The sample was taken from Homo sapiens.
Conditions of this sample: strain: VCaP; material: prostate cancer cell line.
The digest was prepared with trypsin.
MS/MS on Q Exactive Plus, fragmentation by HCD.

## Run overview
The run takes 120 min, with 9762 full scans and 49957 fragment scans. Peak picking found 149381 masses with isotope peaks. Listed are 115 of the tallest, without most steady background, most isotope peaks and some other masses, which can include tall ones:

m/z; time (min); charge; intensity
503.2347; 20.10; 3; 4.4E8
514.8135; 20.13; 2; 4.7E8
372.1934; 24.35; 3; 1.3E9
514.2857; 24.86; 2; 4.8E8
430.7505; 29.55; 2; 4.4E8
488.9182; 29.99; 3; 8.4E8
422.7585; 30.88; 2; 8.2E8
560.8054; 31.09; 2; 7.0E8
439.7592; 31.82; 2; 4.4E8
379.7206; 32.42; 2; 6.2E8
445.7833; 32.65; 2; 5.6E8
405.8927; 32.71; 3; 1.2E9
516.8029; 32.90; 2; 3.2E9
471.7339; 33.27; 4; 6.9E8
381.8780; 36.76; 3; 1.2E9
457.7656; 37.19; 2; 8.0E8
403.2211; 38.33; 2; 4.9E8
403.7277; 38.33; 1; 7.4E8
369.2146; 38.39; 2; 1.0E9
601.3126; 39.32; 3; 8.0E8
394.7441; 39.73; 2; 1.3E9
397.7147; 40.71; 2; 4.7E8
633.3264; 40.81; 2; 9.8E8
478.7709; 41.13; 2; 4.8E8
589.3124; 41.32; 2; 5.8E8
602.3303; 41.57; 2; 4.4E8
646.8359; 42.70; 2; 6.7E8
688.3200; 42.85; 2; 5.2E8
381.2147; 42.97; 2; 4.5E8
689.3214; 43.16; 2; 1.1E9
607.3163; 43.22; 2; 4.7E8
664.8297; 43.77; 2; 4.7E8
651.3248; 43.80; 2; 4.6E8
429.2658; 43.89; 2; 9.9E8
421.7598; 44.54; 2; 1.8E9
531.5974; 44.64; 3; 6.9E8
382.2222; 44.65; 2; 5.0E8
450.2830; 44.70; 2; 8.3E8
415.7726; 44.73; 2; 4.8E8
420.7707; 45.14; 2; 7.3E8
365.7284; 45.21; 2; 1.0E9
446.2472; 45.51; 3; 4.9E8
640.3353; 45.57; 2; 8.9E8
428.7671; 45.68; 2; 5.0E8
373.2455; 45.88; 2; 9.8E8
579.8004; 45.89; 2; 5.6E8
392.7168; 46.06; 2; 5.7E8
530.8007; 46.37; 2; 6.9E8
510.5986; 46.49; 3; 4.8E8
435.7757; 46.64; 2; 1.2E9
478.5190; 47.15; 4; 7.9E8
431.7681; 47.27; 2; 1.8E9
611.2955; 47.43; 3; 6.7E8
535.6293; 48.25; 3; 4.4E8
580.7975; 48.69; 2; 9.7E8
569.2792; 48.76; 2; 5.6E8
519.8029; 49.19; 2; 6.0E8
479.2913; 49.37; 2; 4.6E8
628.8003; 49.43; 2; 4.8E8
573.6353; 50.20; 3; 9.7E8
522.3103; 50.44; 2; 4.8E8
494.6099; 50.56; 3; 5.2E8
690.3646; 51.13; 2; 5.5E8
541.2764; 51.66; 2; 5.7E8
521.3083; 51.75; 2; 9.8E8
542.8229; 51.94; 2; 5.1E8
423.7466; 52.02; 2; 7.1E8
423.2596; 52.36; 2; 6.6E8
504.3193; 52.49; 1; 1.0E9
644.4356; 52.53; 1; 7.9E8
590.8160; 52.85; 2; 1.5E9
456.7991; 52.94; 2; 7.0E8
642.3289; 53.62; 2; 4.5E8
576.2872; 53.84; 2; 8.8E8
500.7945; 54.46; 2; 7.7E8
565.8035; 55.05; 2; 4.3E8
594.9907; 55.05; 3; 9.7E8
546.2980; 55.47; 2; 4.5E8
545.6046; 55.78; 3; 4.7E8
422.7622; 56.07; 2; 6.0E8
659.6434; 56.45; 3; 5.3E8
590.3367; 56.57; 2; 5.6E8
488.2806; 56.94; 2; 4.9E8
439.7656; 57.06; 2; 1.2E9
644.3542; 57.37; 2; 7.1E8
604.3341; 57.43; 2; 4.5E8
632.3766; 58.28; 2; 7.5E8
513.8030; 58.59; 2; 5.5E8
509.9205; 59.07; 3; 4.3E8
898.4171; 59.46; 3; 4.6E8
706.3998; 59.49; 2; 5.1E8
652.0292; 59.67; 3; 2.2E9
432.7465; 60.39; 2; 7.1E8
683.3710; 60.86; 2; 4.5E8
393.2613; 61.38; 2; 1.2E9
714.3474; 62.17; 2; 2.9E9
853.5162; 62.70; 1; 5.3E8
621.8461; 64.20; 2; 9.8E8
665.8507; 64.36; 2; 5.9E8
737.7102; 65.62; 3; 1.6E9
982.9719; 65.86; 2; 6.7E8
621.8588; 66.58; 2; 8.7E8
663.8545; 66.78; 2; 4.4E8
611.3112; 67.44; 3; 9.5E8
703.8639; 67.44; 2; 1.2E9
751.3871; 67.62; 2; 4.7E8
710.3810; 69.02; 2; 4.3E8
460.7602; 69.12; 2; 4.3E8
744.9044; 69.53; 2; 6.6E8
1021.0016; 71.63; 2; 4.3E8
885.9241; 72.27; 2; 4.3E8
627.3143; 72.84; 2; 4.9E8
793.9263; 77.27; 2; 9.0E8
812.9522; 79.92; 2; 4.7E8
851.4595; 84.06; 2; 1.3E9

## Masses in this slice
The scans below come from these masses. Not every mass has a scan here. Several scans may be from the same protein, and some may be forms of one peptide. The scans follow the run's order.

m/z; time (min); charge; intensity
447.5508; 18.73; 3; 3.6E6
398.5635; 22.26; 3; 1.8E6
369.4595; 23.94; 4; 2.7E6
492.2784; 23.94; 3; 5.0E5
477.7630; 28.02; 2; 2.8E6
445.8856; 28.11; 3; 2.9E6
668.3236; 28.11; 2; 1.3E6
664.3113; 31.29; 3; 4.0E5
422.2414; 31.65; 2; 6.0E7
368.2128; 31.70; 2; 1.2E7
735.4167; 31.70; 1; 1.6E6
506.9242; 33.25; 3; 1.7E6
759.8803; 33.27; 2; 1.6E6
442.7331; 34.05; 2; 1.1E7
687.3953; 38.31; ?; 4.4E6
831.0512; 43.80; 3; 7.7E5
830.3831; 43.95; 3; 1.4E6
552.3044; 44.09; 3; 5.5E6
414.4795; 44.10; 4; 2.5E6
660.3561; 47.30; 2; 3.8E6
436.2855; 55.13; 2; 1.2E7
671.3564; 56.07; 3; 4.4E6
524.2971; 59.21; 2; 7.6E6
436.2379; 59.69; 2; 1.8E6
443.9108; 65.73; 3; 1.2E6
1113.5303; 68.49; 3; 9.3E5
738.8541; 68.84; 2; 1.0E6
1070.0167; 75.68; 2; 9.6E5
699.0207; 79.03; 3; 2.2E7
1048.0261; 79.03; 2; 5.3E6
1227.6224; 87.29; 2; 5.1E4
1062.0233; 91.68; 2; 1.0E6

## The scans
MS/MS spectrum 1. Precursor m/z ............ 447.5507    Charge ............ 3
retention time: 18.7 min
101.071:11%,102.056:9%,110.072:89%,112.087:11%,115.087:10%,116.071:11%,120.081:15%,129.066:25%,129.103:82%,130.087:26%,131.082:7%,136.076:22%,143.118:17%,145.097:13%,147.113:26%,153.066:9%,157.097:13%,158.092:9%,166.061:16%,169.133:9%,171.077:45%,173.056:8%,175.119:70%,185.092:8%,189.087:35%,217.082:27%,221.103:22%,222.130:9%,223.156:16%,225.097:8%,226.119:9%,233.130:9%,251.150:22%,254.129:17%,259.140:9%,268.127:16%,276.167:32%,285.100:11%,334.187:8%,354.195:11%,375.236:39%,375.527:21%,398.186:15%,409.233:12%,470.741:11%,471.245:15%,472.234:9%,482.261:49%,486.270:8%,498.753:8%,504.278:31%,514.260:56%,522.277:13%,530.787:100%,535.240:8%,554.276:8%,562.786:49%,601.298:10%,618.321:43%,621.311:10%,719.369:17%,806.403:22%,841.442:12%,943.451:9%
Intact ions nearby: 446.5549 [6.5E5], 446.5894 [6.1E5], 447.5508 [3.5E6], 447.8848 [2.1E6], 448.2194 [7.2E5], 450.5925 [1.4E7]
Assigned peaks: 175.119: y1; 276.167: y2; 375.236: y3; 504.278: y4; 618.321: y5; 719.369: y6; 806.403: y7; 943.451: y8; 472.234: y8++; 285.100: b2; 398.186: b3; 535.240: b4; 268.127: b4++; 158.092: y1-NH3; 259.140: y2-NH3; 486.270: y4-H2O; 601.298: y5-NH3; 221.103: b2-CH4SO; 334.187: b3-CH4SO; 471.245: b4-CH4SO; 102.056: immonium E; 110.072: immonium H; 112.087: immonium R-NH3
Best match: M[Oxidation]HIHSTNEVTR
Chance of being right: 99%

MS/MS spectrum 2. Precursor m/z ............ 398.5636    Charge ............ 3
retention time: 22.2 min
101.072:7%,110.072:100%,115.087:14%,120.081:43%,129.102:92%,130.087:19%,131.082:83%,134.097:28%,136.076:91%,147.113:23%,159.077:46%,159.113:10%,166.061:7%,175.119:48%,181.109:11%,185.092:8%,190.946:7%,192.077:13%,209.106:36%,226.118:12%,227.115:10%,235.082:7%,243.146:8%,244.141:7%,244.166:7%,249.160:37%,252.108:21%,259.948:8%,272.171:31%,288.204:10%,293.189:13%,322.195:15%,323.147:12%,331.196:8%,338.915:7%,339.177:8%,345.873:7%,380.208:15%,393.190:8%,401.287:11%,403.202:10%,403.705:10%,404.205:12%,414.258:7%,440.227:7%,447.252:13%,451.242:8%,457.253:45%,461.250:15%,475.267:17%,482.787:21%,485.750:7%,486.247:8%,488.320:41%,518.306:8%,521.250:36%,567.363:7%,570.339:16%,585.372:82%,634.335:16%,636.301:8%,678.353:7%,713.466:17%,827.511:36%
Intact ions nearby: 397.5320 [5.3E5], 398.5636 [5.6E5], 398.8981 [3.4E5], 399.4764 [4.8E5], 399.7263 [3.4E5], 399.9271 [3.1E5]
Assigned peaks: 175.119: y1; 288.204: y2; 401.287: y3; 488.320: y4; 585.372: y5; 293.189: y5++; 713.466: y6; 827.511: y7; 414.258: y7++; 482.787: y8++; 322.195: y8+++; 518.306: y9++; 345.873: y9+++; 159.077: b2; 567.363: y5-H2O; 131.082: a2; 323.147: AHN internal; 451.242: AHNK internal; 110.072: immonium H
Best match: SAAHNKPSLIR
Chance of being right: 99%

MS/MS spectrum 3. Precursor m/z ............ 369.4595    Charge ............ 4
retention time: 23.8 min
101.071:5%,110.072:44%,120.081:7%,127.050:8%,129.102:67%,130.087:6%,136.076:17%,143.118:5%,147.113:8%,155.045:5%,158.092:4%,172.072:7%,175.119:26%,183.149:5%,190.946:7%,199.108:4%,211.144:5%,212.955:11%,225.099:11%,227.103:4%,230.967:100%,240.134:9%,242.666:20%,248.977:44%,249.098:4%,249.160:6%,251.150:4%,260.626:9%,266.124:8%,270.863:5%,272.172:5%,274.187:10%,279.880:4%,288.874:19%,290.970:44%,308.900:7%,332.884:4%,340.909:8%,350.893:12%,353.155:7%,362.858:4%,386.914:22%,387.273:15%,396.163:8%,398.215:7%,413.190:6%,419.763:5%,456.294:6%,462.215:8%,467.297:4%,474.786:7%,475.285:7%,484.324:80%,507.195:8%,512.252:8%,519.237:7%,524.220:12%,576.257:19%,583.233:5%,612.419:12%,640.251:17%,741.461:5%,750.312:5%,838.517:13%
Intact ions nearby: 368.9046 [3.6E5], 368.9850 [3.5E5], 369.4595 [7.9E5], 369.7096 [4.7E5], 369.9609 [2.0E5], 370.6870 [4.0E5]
Assigned peaks: 175.119: y1; 274.187: y2; 387.273: y3; 484.324: y4; 242.666: y4++; 612.419: y5; 741.461: y6; 838.517: y7; 419.763: y7++; 158.092: y1-NH3; 467.297: y4-NH3; 474.786: y8-H2O++; 143.118: a2; 353.155: SHQ internal; 396.163: GNSH internal; 101.071: immonium Q; 110.072: immonium H; 475.285: y8-H2O++ iso1
Best match: LGNSHQPEKPLVR
Chance of being right: 99%

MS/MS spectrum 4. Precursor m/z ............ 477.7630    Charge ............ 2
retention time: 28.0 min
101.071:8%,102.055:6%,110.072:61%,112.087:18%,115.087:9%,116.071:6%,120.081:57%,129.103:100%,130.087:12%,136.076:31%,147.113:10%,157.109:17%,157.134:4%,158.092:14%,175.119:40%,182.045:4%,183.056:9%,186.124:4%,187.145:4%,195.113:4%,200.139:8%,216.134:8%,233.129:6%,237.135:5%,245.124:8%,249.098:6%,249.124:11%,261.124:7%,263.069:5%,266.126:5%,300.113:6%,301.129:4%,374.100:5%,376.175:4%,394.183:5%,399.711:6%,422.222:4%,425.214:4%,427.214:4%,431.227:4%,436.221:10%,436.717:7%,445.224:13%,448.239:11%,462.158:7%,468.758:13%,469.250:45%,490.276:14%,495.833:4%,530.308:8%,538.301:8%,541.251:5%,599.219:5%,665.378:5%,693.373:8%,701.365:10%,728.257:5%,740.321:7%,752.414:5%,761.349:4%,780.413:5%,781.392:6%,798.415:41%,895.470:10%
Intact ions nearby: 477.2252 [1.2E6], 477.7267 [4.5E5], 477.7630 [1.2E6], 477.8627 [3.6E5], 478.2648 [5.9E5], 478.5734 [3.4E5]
Assigned peaks: 175.119: y1; 425.214: y3; 538.301: y4; 701.365: y5; 798.415: y6; 399.711: y6++; 530.308: b4; 693.373: b5; 780.413: b6; 157.109: y1-H2O; 158.092: y1-NH3; 245.124: y2-NH3; 781.392: y6-NH3; 237.135: b2-NH3; 665.378: a5; 752.414: a6; 468.758: prec-H2O++; 469.250: prec-NH3++; 112.087: immonium R-NH3; 136.076: immonium Y
Best match: RPYIYSR
Chance of being right: 99%

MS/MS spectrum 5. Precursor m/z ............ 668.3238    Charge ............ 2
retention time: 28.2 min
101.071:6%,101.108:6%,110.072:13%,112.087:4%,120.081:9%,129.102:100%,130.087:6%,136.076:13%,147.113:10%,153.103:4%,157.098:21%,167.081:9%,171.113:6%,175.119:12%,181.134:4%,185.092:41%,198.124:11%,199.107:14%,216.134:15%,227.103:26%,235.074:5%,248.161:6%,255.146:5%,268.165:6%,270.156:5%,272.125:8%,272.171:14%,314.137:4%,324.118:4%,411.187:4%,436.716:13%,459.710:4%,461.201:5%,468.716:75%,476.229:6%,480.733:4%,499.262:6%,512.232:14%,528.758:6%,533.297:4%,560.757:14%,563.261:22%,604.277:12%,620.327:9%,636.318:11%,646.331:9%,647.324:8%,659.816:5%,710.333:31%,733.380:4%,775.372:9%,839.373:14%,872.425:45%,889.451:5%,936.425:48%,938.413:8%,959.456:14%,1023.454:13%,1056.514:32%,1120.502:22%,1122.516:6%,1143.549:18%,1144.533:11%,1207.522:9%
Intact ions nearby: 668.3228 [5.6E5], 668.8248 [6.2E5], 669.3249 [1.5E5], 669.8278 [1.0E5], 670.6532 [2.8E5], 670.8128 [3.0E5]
Assigned peaks: 175.119: y1; 272.171: y2; 476.229: y4; 563.261: y5; 710.333: y6; 839.373: y7; 936.425: y8; 468.716: y8++; 1023.454: y9; 512.232: y9++; 1120.502: y10; 560.757: y10++; 604.277: y11++; 216.134: b2; 255.146: y2-NH3; 499.262: y5-CH4SO; 646.331: y6-CH4SO; 775.372: y7-CH4SO; 411.187: y7-H2O++; 872.425: y8-CH4SO; 436.716: y8-CH4SO++; 459.710: y8-H2O++; 959.456: y9-CH4SO; 1056.514: y10-CH4SO; 528.758: y10-CH4SO++; 1143.549: y11-CH4SO; 198.124: b2-H2O; 199.107: b2-NH3; 101.108: a1; 636.318: prec-CH4SO++; 157.098: SP-CO internal; 167.081: SP-H2O internal; 185.092: SP internal; 227.103: PE internal; 272.125: SPS internal; 314.137: SPE internal; 461.201: SPEF internal; 112.087: immonium R-NH3; 120.081: immonium F
Best match: KSPSPEFSGM[Oxidation]PR
Chance of being right: 99%

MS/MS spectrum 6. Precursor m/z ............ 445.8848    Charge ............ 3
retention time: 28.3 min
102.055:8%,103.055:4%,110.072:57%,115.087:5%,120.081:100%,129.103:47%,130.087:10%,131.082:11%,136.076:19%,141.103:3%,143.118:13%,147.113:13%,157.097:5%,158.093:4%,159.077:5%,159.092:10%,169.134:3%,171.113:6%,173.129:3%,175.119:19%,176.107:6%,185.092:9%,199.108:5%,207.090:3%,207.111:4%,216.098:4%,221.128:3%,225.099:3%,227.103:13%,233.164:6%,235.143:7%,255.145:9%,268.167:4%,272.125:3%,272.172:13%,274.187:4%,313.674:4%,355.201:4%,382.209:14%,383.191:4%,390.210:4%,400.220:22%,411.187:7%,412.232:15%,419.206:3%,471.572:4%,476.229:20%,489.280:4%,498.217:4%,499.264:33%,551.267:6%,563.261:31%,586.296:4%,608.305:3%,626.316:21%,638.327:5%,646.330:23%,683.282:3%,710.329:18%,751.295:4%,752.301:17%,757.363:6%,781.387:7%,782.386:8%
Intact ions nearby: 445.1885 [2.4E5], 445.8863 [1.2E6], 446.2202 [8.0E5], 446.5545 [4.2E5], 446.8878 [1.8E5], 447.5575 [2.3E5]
The same neutral mass as scan 5, in a different charge state and at about the same time. Shared peaks include that scan's y1, y2, y4, y5 and y6.
Assigned peaks: 175.119: y1; 272.172: y2; 419.206: y3; 476.229: y4; 563.261: y5; 710.329: y6; 157.097: b3++; 400.220: b4; 626.316: b6; 158.093: y1-NH3; 255.145: y2-NH3; 412.232: y4-CH4SO; 499.264: y5-CH4SO; 646.330: y6-CH4SO; 411.187: y7-H2O++; 199.108: b2-NH3; 382.209: b4-H2O; 383.191: b4-NH3; 608.305: b6-H2O; 185.092: SP internal; 227.103: PE internal; 272.125: SPS internal; 102.055: immonium E; 120.081: immonium F
Best match: KSPSPEFSGM[Oxidation]PR
Chance of being right: 99%

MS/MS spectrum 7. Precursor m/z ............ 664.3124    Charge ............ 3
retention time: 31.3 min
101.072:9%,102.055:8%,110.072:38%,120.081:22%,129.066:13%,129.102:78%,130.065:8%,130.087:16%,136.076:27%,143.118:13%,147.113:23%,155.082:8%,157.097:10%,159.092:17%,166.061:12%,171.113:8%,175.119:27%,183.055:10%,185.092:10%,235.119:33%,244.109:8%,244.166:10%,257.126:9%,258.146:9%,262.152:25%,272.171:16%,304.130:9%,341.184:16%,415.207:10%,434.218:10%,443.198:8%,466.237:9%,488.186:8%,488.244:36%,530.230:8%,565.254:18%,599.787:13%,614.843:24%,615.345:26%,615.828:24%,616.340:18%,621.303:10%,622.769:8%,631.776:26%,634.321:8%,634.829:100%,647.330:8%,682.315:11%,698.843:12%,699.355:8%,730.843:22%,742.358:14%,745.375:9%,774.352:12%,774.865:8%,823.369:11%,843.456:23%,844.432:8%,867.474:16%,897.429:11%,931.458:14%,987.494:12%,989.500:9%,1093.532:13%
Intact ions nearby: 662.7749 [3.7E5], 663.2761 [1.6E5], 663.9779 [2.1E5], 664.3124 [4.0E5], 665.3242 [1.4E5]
Assigned peaks: 175.119: y1; 262.152: y2; 488.244: y4; 616.340: y5; 931.458: y8; 466.237: y8++; 682.315: y13++; 730.843: y14++; 774.352: y15++; 129.066: b2; 257.126: b4; 443.198: b5; 530.230: b6; 698.843: y14-CH4SO++; 742.358: y15-CH4SO++; 101.072: a2; 415.207: a5; 102.055: immonium E; 159.092: immonium W
Best match: GAAGWSPSSSGNPM[Oxidation]AKPESR isolated at M+1
Chance of being right: 99%

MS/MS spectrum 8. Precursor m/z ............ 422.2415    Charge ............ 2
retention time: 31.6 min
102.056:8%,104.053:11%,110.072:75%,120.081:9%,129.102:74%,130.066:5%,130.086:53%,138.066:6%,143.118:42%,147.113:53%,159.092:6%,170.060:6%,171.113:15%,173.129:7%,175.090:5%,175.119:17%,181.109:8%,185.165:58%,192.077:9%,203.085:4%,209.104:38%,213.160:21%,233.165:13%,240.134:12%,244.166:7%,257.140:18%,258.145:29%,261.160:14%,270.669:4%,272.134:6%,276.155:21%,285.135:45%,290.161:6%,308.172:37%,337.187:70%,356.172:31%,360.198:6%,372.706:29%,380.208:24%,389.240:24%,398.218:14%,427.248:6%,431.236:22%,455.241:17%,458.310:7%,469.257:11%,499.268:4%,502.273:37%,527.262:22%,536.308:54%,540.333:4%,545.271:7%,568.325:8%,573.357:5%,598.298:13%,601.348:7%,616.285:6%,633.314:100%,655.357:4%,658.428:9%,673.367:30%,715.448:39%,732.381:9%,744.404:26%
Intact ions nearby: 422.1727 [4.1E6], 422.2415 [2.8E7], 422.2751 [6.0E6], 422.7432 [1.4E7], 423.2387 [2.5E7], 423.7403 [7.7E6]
Assigned peaks: 147.113: y1; 276.155: y2; 389.240: y3; 536.308: y4; 673.367: y5; 337.187: y5++; 744.404: y6; 372.706: y6++; 171.113: b2; 308.172: b3; 455.241: b4; 568.325: b5; 129.102: y1-H2O; 130.086: y1-NH3; 258.145: y2-H2O; 655.357: y5-H2O; 290.161: b3-H2O; 143.118: a2; 427.248: a4; 540.333: a5; 181.109: AH-CO internal; 209.104: AH internal; 233.165: FL-CO internal; 257.140: HF-CO internal; 261.160: FL internal; 285.135: HF internal; 356.172: AHF internal; 398.218: HFL internal; 469.257: AHFL internal; 527.262: HFLE internal; 102.056: immonium E; 110.072: immonium H; 120.081: immonium F
Best match: VAHFLEK
Chance of being right: 99%

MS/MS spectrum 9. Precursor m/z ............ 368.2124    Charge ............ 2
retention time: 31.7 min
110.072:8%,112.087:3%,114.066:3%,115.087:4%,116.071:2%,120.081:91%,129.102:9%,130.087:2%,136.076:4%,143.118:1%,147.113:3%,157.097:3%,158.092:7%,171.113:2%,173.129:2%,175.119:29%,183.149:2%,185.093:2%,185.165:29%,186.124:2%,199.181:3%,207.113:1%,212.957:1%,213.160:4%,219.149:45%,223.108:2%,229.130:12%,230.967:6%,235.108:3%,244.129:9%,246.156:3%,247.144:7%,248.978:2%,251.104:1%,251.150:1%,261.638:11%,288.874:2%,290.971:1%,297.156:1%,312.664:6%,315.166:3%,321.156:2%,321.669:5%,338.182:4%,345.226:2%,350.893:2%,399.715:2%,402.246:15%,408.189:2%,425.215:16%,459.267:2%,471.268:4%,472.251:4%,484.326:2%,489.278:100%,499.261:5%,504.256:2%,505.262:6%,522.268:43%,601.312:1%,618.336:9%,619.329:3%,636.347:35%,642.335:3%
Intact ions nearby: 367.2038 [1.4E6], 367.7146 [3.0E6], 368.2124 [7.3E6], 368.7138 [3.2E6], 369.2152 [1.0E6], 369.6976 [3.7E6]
Assigned peaks: 175.119: y1; 246.156: y2; 345.226: y3; 402.246: y4; 489.278: y5; 636.347: y6; 247.144: b2; 158.092: y1-NH3; 471.268: y5-H2O; 618.336: y6-H2O; 219.149: a2; 129.102: GV-CO internal; 143.118: VA-CO internal; 157.097: GV internal; 171.113: VA internal; 207.113: FS-CO internal; 235.108: FS internal; 244.129: SGV internal; 315.166: SGVA internal; 112.087: immonium R-NH3; 120.081: immonium F
Best match: VFSGVAR
Chance of being right: 99%

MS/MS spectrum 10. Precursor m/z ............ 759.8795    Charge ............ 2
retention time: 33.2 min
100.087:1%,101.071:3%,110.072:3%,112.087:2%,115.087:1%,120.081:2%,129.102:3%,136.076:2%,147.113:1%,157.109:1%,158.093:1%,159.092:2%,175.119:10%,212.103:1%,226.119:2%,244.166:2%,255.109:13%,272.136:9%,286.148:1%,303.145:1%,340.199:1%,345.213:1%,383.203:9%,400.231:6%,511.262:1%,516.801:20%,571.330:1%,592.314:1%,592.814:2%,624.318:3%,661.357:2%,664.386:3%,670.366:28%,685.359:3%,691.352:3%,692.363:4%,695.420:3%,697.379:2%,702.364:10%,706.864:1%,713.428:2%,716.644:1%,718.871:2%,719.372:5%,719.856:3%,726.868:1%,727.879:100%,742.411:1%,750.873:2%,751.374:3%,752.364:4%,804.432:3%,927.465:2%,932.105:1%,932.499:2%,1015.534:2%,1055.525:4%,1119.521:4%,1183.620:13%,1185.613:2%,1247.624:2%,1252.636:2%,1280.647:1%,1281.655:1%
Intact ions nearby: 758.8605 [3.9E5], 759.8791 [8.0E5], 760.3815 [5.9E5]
Assigned peaks: 175.119: y1; 400.231: y4; 691.352: y6; 804.432: y7; 932.499: y8; 1247.624: y11; 624.318: y11++; 702.364: y12++; 272.136: b2; 1119.521: b9; 157.109: y1-H2O; 158.093: y1-NH3; 286.148: y3-NH3; 383.203: y4-NH3; 511.262: y5-NH3; 1015.534: y9-CH4SO; 1183.620: y11-CH4SO; 592.314: y11-CH4SO++; 670.366: y12-CH4SO++; 255.109: b2-NH3; 927.465: b8-CH4SO; 1055.525: b9-CH4SO; 1280.647: b12-CH4SO; 727.879: prec-CH4SO++; 750.873: prec-H2O++; 751.374: prec-NH3++; 226.119: PGA internal; 101.071: immonium Q; 112.087: immonium R-NH3; 136.076: immonium Y; 1281.655: b12-CH4SO iso1
Best match: DRPAM[Oxidation]QLYQPGAR
Chance of being right: 99%

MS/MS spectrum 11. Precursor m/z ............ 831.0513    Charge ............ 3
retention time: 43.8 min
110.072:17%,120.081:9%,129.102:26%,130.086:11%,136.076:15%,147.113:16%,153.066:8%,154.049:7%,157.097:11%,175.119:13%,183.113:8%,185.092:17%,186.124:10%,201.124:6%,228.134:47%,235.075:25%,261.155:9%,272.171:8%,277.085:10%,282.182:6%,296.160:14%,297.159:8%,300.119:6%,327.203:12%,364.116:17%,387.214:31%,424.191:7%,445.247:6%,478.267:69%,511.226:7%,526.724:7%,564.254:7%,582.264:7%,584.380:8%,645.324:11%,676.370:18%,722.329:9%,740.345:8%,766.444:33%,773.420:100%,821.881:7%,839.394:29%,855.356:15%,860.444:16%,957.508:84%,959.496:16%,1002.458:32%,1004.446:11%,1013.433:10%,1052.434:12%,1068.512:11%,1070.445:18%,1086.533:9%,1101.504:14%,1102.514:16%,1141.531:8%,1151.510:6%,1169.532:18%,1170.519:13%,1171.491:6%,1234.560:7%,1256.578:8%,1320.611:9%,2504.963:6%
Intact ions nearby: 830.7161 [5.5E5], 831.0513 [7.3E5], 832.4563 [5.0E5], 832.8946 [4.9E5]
Assigned peaks: 147.113: y1; 478.267: y4; 676.370: y6; 773.420: y7; 387.214: y7++; 860.444: y8; 957.508: y9; 1086.533: y10; 1320.611: y12; 424.191: b4; 511.226: b5; 582.264: b6; 740.345: b8; 855.356: b9; 1013.433: b11; 1070.445: b12; 1169.532: b13; 129.102: y1-H2O; 130.086: y1-NH3; 564.254: b6-H2O; 722.329: b8-H2O; 1052.434: b12-H2O; 526.724: b12-H2O++; 1151.510: b13-H2O; 1141.531: a13; 157.097: GV internal; 185.092: PS internal; 235.075: SM[Oxidation] internal; 277.085: M[Oxidation]E internal; 296.160: PPT internal; 364.116: SM[Oxidation]E internal; 110.072: immonium H; 120.081: immonium F
Best match: GQTHSAGTN[Deamidated]GTGVSM[Oxidation]EPSPPTPSFK isolated at M+2
Chance of being right: 90%

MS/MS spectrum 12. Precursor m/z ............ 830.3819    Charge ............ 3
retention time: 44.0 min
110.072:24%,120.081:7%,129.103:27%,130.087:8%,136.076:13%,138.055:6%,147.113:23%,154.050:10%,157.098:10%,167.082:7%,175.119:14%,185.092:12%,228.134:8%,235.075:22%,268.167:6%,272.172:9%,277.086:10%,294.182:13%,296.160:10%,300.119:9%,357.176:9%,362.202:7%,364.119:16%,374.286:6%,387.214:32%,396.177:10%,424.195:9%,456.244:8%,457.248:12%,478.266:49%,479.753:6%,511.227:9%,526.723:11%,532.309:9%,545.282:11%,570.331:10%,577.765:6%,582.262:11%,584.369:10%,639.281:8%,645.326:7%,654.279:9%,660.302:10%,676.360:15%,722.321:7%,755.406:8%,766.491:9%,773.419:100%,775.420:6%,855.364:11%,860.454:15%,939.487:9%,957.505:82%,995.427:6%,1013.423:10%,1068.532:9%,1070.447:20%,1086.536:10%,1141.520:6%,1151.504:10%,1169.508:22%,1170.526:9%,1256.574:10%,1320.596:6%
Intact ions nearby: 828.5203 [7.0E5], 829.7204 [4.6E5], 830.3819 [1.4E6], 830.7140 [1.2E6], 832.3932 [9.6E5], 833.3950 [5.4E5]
Assigned peaks: 147.113: y1; 294.182: y2; 478.266: y4; 676.360: y6; 773.419: y7; 387.214: y7++; 860.454: y8; 957.505: y9; 1086.536: y10; 1320.596: y12; 424.195: b4; 511.227: b5; 582.262: b6; 639.281: b7; 855.364: b9; 1013.423: b11; 1070.447: b12; 1169.508: b13; 129.103: y1-H2O; 130.087: y1-NH3; 755.406: y7-H2O; 939.487: y9-H2O; 1068.532: y10-H2O; 722.321: b8-H2O; 995.427: b11-H2O; 526.723: b12-H2O++; 1151.504: b13-H2O; 1141.520: a13; 157.098: GV internal; 167.082: PS-H2O internal; 185.092: PS internal; 235.075: SM[Oxidation] internal; 277.086: M[Oxidation]E internal; 296.160: PPT internal; 364.119: SM[Oxidation]E internal; 110.072: immonium H; 120.081: immonium F
Best match: GQTHSAGTN[Deamidated]GTGVSM[Oxidation]EPSPPTPSFK
Chance of being right: 98%

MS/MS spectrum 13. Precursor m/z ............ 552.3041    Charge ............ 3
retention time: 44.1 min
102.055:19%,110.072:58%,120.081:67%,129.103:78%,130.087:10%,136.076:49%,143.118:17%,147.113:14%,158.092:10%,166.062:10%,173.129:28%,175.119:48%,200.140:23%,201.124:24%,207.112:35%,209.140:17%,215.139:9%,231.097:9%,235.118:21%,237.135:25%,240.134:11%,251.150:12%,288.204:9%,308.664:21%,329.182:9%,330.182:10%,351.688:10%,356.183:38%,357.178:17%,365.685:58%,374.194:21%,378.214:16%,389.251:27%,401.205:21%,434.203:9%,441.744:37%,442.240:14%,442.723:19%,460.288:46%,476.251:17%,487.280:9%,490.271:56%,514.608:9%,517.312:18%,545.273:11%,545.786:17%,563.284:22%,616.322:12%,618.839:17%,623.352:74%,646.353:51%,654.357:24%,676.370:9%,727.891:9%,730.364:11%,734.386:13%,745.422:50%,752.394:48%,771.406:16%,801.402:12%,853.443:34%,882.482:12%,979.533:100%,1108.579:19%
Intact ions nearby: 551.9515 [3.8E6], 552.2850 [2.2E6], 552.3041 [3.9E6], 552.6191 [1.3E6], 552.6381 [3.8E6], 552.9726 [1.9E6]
Assigned peaks: 175.119: y1; 389.251: y3; 517.312: y4; 646.353: y5; 745.422: y6; 882.482: y7; 441.744: y7++; 979.533: y8; 490.271: y8++; 1108.579: y9; 618.839: y10++; 654.357: y11++; 727.891: y12++; 771.406: y13++; 514.608: y13+++; 201.124: b2; 676.370: b6; 158.092: y1-NH3; 545.786: y9-H2O++; 330.182: b3-H2O; 173.129: a2; 200.140: AK internal; 209.140: HV-CO internal; 215.139: IT internal; 235.118: PH internal; 237.135: HV internal; 329.182: AKE internal; 357.178: VEQ internal; 476.251: FAKE internal; 102.055: immonium E; 110.072: immonium H; 120.081: immonium F
Best match: ISFAKEPHVEQITR
Chance of being right: 99%

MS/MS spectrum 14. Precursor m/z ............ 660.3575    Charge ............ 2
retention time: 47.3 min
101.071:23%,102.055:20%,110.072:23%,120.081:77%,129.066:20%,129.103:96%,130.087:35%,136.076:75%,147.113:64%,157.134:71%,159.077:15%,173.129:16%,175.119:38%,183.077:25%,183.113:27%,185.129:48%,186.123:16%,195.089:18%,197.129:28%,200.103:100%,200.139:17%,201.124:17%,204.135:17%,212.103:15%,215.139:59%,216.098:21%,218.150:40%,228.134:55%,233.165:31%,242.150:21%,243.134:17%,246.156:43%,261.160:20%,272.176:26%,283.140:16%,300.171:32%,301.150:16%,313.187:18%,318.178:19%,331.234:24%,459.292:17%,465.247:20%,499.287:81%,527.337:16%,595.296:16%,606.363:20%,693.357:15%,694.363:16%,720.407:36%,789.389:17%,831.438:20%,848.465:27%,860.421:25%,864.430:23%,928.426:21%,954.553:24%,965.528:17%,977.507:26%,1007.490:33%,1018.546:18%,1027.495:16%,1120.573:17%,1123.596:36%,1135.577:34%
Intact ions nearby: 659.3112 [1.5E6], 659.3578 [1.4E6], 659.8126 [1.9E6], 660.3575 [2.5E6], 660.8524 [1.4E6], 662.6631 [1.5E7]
Assigned peaks: 147.113: y1; 218.150: y2; 331.234: y3; 459.292: y4; 606.363: y5; 720.407: y6; 848.465: y7; 977.507: y8; 1135.577: y10; 185.129: b2; 242.150: b3; 129.103: y1-H2O; 130.087: y1-NH3; 200.139: y2-H2O; 201.124: y2-NH3; 831.438: y7-NH3; 595.296: y11-NH3++; 157.134: a2; 313.187: QLA internal; 101.071: immonium Q; 102.055: immonium E; 120.081: immonium F
Best match: LAGTEQNFQLAK
Chance of being right: 90%

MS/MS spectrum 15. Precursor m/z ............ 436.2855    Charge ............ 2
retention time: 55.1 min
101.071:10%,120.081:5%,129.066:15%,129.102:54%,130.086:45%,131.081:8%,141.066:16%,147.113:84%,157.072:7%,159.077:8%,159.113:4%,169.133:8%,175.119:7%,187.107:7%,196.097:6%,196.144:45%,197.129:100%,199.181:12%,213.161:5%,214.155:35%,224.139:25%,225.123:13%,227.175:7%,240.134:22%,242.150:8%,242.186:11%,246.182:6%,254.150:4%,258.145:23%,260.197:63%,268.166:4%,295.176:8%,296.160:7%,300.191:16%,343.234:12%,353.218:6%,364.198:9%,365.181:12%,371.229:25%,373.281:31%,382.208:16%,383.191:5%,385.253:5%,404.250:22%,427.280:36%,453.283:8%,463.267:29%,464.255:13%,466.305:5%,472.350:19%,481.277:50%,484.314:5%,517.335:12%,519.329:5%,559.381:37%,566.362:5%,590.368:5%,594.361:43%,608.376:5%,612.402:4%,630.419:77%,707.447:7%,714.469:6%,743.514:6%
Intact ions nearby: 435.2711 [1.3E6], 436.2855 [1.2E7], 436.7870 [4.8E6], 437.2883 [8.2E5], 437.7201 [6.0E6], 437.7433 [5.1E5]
Assigned peaks: 147.113: y1; 260.197: y2; 373.281: y3; 472.350: y4; 559.381: y5; 630.419: y6; 242.150: b2; 129.102: y1-H2O; 130.086: y1-NH3; 242.186: y2-H2O; 612.402: y6-H2O; 224.139: b2-H2O; 225.123: b2-NH3; 295.176: b3-H2O; 296.160: b3-NH3; 382.208: b4-H2O; 383.191: b4-NH3; 481.277: b5-H2O; 594.361: b6-H2O; 707.447: b7-H2O; 101.071: a1; 214.155: a2; 427.280: prec-H2O++; 131.081: AS-CO internal; 141.066: AS-H2O internal; 159.077: AS internal; 159.113: SV-CO internal; 187.107: SV internal; 199.181: IL-CO internal; 213.161: VI internal; 227.175: IL internal; 240.134: ASV-H2O internal; 258.145: ASV internal; 300.191: SVI internal; 371.229: LASV internal
Best match: QLASVILK
Chance of being right: 99%

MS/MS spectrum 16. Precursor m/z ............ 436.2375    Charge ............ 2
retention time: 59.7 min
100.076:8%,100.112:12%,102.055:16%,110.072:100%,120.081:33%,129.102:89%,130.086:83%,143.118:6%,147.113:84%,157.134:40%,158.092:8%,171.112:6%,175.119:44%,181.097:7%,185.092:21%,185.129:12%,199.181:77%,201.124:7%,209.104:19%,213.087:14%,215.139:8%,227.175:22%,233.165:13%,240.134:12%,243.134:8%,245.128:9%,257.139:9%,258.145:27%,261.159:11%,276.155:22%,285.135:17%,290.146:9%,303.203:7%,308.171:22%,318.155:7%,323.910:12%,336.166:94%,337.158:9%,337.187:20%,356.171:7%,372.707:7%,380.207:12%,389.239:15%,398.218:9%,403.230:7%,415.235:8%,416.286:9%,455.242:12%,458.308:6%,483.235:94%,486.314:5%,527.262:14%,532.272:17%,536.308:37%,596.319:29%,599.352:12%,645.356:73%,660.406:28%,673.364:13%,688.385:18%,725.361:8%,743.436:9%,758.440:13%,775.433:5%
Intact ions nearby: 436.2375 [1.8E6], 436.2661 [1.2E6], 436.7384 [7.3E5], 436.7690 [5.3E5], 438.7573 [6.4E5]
Compared with scan 8, this peptide measures about 27.99 Da heavier. The peaks in common include scan 8's y1, y2, y3, y4, y5, y5++ and y6++. Moved by the same mass: that scan's b3 to 336.166, b4 to 483.235, b5 to 596.319.
Assigned peaks: 147.113: y1; 276.155: y2; 389.239: y3; 536.308: y4; 673.364: y5; 337.187: y5++; 372.707: y6++; 336.166: b3; 483.235: b4; 596.319: b5; 725.361: b6; 129.102: y1-H2O; 130.086: y1-NH3; 258.145: y2-H2O; 181.097: b2-H2O; 318.155: b3-H2O; 100.076: a1; 171.112: a2; 308.171: a3; 455.242: a4; 209.104: AH internal; 215.139: LE-CO internal; 233.165: FL-CO internal; 243.134: LE internal; 257.139: HF-CO internal; 261.159: FL internal; 285.135: HF internal; 356.171: AHF internal; 398.218: HFL internal; 527.262: HFLE internal; 102.055: immonium E; 110.072: immonium H; 120.081: immonium F
Best match: [Formyl]-VAHFLEK
Chance of being right: 85%
Next best: something unlisted, probability 15%

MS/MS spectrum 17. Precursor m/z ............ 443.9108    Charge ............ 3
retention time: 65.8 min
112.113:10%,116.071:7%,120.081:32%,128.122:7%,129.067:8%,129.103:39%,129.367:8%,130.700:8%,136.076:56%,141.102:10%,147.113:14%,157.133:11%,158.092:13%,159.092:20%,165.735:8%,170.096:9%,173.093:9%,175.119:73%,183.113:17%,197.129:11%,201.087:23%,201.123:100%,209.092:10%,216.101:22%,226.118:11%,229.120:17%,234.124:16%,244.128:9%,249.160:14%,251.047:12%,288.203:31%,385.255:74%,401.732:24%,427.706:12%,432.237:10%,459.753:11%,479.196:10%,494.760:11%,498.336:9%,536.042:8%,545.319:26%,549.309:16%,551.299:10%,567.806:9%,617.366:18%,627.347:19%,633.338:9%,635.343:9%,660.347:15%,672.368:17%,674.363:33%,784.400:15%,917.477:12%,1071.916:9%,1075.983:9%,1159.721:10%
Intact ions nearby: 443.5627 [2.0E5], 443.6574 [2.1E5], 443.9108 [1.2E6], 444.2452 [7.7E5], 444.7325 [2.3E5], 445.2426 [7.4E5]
Assigned peaks: 175.119: y1; 432.237: y3; 545.319: y4; 674.363: y5; 401.732: y6++; 917.477: y7; 494.760: y8++; 551.299: y9++; 229.120: b2; 158.092: y1-NH3; 201.123: a2; 159.092: immonium W
Best match: DLLADKELWAR
Chance of being right: 99%

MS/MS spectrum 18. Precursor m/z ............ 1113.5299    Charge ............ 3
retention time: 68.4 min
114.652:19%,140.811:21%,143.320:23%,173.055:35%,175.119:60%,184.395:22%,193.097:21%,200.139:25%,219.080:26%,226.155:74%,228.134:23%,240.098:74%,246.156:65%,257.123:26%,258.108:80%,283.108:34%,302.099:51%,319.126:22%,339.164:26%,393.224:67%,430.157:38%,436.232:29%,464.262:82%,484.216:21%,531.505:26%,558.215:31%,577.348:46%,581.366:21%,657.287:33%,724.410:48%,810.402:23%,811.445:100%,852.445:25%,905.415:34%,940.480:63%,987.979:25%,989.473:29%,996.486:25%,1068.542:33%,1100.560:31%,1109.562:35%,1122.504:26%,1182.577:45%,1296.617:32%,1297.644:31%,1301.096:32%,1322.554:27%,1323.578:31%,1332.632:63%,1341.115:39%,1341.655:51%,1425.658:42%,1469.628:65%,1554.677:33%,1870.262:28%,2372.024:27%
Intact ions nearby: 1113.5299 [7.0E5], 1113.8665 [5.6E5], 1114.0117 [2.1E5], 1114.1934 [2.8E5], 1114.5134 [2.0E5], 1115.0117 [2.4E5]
Assigned peaks: 175.119: y1; 246.156: y2; 393.224: y3; 464.262: y4; 577.348: y5; 724.410: y6; 811.445: y7; 940.480: y8; 1068.542: y9; 1182.577: y10; 1296.617: y11; 1425.658: y12; 996.486: y17++; 173.055: b2; 302.099: b3; 430.157: b4; 558.215: b5; 657.287: b6; 987.979: y17-NH3++; 1100.560: y19-NH3++; 1332.632: y23-NH3++; 200.139: QV-CO internal; 226.155: PK internal; 228.134: QV internal; 240.098: EQ-H2O internal; 257.123: QQ internal; 258.108: EQ internal
Best match: GDEQQVESM[Oxidation]TPKPVLQEENNQESFIAFAR isolated at M+1
Chance of being right: 50%
Next best: GDEQQVESM[Oxidation]TPKPVLQ[Deamidated]EENNQESFIAFAR, probability 45%

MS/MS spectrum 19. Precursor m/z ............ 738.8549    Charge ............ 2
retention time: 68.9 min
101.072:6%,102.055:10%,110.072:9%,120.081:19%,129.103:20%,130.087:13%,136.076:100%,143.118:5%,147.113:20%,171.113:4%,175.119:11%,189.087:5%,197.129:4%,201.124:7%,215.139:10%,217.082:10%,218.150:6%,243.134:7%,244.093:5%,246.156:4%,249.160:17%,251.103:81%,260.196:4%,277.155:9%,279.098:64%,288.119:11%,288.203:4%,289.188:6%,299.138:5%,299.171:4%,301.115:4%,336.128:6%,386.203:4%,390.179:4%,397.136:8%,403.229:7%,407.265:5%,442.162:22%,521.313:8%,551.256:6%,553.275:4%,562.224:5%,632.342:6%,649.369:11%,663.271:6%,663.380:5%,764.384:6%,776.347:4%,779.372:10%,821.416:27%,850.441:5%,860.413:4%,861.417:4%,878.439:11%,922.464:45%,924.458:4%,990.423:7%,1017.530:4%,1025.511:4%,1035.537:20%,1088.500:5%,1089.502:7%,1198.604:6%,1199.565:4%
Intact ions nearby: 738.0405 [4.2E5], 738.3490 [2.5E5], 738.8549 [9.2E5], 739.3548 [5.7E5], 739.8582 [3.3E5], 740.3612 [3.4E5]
Assigned peaks: 147.113: y1; 260.196: y2; 407.265: y3; 521.313: y4; 649.369: y5; 764.384: y6; 821.416: y7; 922.464: y8; 1035.537: y9; 1198.604: y10; 279.098: b2; 442.162: b3; 129.103: y1-H2O; 130.087: y1-NH3; 632.342: y5-NH3; 1017.530: y9-H2O; 251.103: a2; 197.129: LT-H2O internal; 215.139: LT internal; 244.093: DQ internal; 249.160: YL-CO internal; 277.155: YL internal; 301.115: GDQ internal; 390.179: QNF internal; 101.072: immonium Q; 120.081: immonium F; 136.076: immonium Y
Best match: DYYLTGDQNFLK
Chance of being right: 99%

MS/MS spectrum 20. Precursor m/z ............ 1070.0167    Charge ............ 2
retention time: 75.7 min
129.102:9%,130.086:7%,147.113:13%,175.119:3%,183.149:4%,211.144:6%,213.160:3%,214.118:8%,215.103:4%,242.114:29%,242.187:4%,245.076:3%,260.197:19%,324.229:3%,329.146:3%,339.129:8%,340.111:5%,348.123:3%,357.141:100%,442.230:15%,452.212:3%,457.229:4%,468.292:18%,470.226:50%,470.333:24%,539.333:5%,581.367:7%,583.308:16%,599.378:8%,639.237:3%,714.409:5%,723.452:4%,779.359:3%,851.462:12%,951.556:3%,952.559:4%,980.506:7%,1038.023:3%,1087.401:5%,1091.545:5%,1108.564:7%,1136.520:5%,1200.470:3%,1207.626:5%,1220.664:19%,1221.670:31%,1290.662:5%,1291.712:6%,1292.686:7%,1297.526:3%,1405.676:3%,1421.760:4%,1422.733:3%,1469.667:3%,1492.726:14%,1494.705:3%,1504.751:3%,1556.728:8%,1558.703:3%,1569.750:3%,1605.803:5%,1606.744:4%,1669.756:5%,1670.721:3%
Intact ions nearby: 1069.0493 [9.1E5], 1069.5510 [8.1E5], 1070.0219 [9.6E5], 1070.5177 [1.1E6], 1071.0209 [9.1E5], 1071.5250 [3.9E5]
Assigned peaks: 147.113: y1; 260.197: y2; 470.333: y4; 599.378: y5; 714.409: y6; 851.462: y7; 980.506: y8; 1108.564: y9; 1207.626: y10; 1556.728: y13; 242.114: b2; 357.141: b3; 470.226: b4; 583.308: b5; 129.102: y1-H2O; 130.086: y1-NH3; 242.187: y2-H2O; 581.367: y5-H2O; 1091.545: y9-NH3; 1290.662: y11-CH4SO; 1492.726: y13-CH4SO; 1605.803: y14-CH4SO; 339.129: b3-H2O; 340.111: b3-NH3; 452.212: b4-H2O; 214.118: a2; 329.146: a3; 442.230: a4; 1038.023: prec-CH4SO++; 183.149: PI-CO internal; 211.144: PI internal; 215.103: VD internal; 245.076: DE internal; 324.229: PIL internal
Best match: [Formyl]-NVDLLSDM[Oxidation]VQEHDEPILK
Chance of being right: 90%

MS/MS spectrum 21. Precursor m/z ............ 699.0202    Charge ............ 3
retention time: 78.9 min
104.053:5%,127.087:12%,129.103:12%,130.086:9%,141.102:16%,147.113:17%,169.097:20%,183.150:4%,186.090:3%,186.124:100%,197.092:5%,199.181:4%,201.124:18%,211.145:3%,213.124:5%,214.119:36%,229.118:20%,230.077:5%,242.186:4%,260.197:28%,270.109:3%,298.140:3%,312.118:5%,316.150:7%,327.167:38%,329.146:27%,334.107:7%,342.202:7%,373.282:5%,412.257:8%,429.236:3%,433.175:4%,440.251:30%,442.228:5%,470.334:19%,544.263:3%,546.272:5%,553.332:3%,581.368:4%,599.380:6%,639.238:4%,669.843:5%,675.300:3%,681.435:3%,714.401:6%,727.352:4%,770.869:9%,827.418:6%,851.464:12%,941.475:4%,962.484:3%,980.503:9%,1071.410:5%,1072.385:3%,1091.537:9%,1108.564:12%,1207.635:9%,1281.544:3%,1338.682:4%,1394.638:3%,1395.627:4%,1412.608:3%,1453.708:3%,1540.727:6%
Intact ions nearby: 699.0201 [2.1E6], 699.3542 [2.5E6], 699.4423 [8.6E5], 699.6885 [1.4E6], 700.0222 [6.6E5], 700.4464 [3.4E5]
Against scan 20, the neutral mass is about 43.98 Da lighter. Recurring here: that scan's y2, y4, y5, y6, y7, y8, y9 and y10.
Assigned peaks: 147.113: y1; 260.197: y2; 373.282: y3; 470.334: y4; 599.380: y5; 714.401: y6; 851.464: y7; 980.503: y8; 1108.564: y9; 1207.635: y10; 1338.682: y11; 669.843: y11++; 1453.708: y12; 727.352: y12++; 1540.727: y13; 770.869: y13++; 827.418: y14++; 941.475: y16++; 214.119: b2; 329.146: b3; 442.228: b4; 129.103: y1-H2O; 130.086: y1-NH3; 242.186: y2-H2O; 581.368: y5-H2O; 962.484: y8-H2O; 1091.537: y9-NH3; 546.272: y9-NH3++; 197.092: b2-NH3; 312.118: b3-NH3; 186.124: a2; 183.150: PI-CO internal; 201.124: LS internal; 211.145: PI internal; 229.118: DL internal; 298.140: LSD-H2O internal; 316.150: LSD internal; 334.107: SDM internal; 342.202: DLL internal; 429.236: DLLS internal; 433.175: SDMV internal; 104.053: immonium M
Best match: NVDLLSDMVQEHDEPILK
Chance of being right: 99%

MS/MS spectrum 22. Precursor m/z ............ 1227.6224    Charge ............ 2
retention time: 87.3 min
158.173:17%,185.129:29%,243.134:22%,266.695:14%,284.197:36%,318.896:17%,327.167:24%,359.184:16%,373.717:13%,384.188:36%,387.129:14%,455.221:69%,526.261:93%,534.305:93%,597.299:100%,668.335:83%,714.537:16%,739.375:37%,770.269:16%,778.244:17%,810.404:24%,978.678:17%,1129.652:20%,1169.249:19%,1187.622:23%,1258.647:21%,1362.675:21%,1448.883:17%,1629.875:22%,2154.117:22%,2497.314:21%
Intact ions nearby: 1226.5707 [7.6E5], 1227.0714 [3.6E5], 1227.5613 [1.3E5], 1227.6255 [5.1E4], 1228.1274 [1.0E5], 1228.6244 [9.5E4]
Assigned peaks: 1187.622: y11; 1258.647: y12; 327.167: b4; 384.188: b5; 455.221: b6; 526.261: b7; 597.299: b8; 668.335: b9; 739.375: b10; 810.404: b11; 185.129: AL internal; 243.134: LE internal
Best match: [Acetyl]-AAAAGAAAAAAAEGEAPAEM[Oxidation]GALLLEK
Chance of being right: 90%

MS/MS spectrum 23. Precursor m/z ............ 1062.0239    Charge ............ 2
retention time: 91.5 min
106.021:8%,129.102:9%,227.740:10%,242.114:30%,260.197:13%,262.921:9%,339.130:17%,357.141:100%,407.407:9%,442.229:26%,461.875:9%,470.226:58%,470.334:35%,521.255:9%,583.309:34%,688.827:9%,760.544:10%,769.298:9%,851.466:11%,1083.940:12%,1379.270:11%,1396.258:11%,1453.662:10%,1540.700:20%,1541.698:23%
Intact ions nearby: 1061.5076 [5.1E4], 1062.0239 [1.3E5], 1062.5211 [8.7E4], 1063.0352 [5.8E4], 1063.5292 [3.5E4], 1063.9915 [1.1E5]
Assigned peaks: 260.197: y2; 470.334: y4; 851.466: y7; 242.114: b2; 357.141: b3; 470.226: b4; 583.309: b5; 129.102: y1-H2O; 339.130: b3-H2O; 442.229: a4
Best match: [Formyl]-NVDLLSDMVQEHDEPILK
Chance of being right: 40%
Next best: something unlisted, probability 60%

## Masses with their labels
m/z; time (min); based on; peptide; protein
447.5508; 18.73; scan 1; M[Oxidation]HIHSTNEVTR; FOLH1 (or a close relative)
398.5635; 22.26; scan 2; SAAHNKPSLIR; CAND1
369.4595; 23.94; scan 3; LGNSHQPEKPLVR; MRE11
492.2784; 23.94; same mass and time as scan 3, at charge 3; LGNSHQPEKPLVR; MRE11
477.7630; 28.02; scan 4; RPYIYSR; SMPD3
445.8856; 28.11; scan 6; KSPSPEFSGM[Oxidation]PR; FOLH1 (or a close relative)
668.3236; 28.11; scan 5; KSPSPEFSGM[Oxidation]PR; FOLH1 (or a close relative)
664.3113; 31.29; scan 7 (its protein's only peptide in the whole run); GAAGWSPSSSGNPM[Oxidation]AKPESR isolated at M+1; THAP4 (rests on one peptide)
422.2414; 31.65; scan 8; VAHFLEK; COPB2
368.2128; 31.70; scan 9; VFSGVAR; EFL1
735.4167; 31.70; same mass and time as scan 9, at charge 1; VFSGVAR; EFL1
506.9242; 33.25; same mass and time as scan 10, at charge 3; DRPAM[Oxidation]QLYQPGAR; UPF3B
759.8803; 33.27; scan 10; DRPAM[Oxidation]QLYQPGAR; UPF3B
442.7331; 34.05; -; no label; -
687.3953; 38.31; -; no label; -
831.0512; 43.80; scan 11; GQTHSAGTN[Deamidated]GTGVSM[Oxidation]EPSPPTPSFK isolated at M+2; SPATS2
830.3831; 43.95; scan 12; GQTHSAGTN[Deamidated]GTGVSM[Oxidation]EPSPPTPSFK; SPATS2
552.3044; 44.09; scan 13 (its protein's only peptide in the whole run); ISFAKEPHVEQITR; THAP4 (rests on one peptide)
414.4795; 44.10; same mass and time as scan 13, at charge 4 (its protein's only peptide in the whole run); ISFAKEPHVEQITR; THAP4 (rests on one peptide)
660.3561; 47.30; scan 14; LAGTEQNFQLAK; FOLH1
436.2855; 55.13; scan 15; QLASVILK; IPO9
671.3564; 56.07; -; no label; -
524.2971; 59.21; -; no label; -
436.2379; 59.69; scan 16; [Formyl]-VAHFLEK; COPB2
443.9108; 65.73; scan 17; DLLADKELWAR; URI1
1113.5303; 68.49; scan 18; GDEQQVESM[Oxidation]TPKPVLQEENNQESFIAFAR isolated at M+1 (uncertain); EFL1
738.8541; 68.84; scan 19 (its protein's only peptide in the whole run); DYYLTGDQNFLK; GBA2 (rests on one peptide)
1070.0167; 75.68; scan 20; [Formyl]-NVDLLSDM[Oxidation]VQEHDEPILK; NAP1L1
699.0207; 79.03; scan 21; NVDLLSDMVQEHDEPILK; NAP1L1
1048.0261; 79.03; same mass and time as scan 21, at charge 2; NVDLLSDMVQEHDEPILK; NAP1L1
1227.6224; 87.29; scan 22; [Acetyl]-AAAAGAAAAAAAEGEAPAEM[Oxidation]GALLLEK; EHMT2
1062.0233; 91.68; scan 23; [Formyl]-NVDLLSDMVQEHDEPILK (only a guess); NAP1L1, if the peptide is right

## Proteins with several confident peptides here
- Scans 1, 5, 6 and 14: 3 peptides of Glutamate carboxypeptidase 2 (FOLH1, Q04609). These scans cover residues 83-94, 344-354 and 500-511 of its 750 residues. 2 of the peptides could also come from a close relative.
- Scans 7 and 13: 2 peptides of Peroxynitrite isomerase THAP4 (THAP4, Q8WY91). These scans cover residues 123-142 and 528-541 of its 577 residues.
- Scans 9 and 18: 2 peptides of Elongation factor-like GTPase 1 (EFL1, Q7Z2Z2). These scans cover residues 482-517 of its 1120 residues.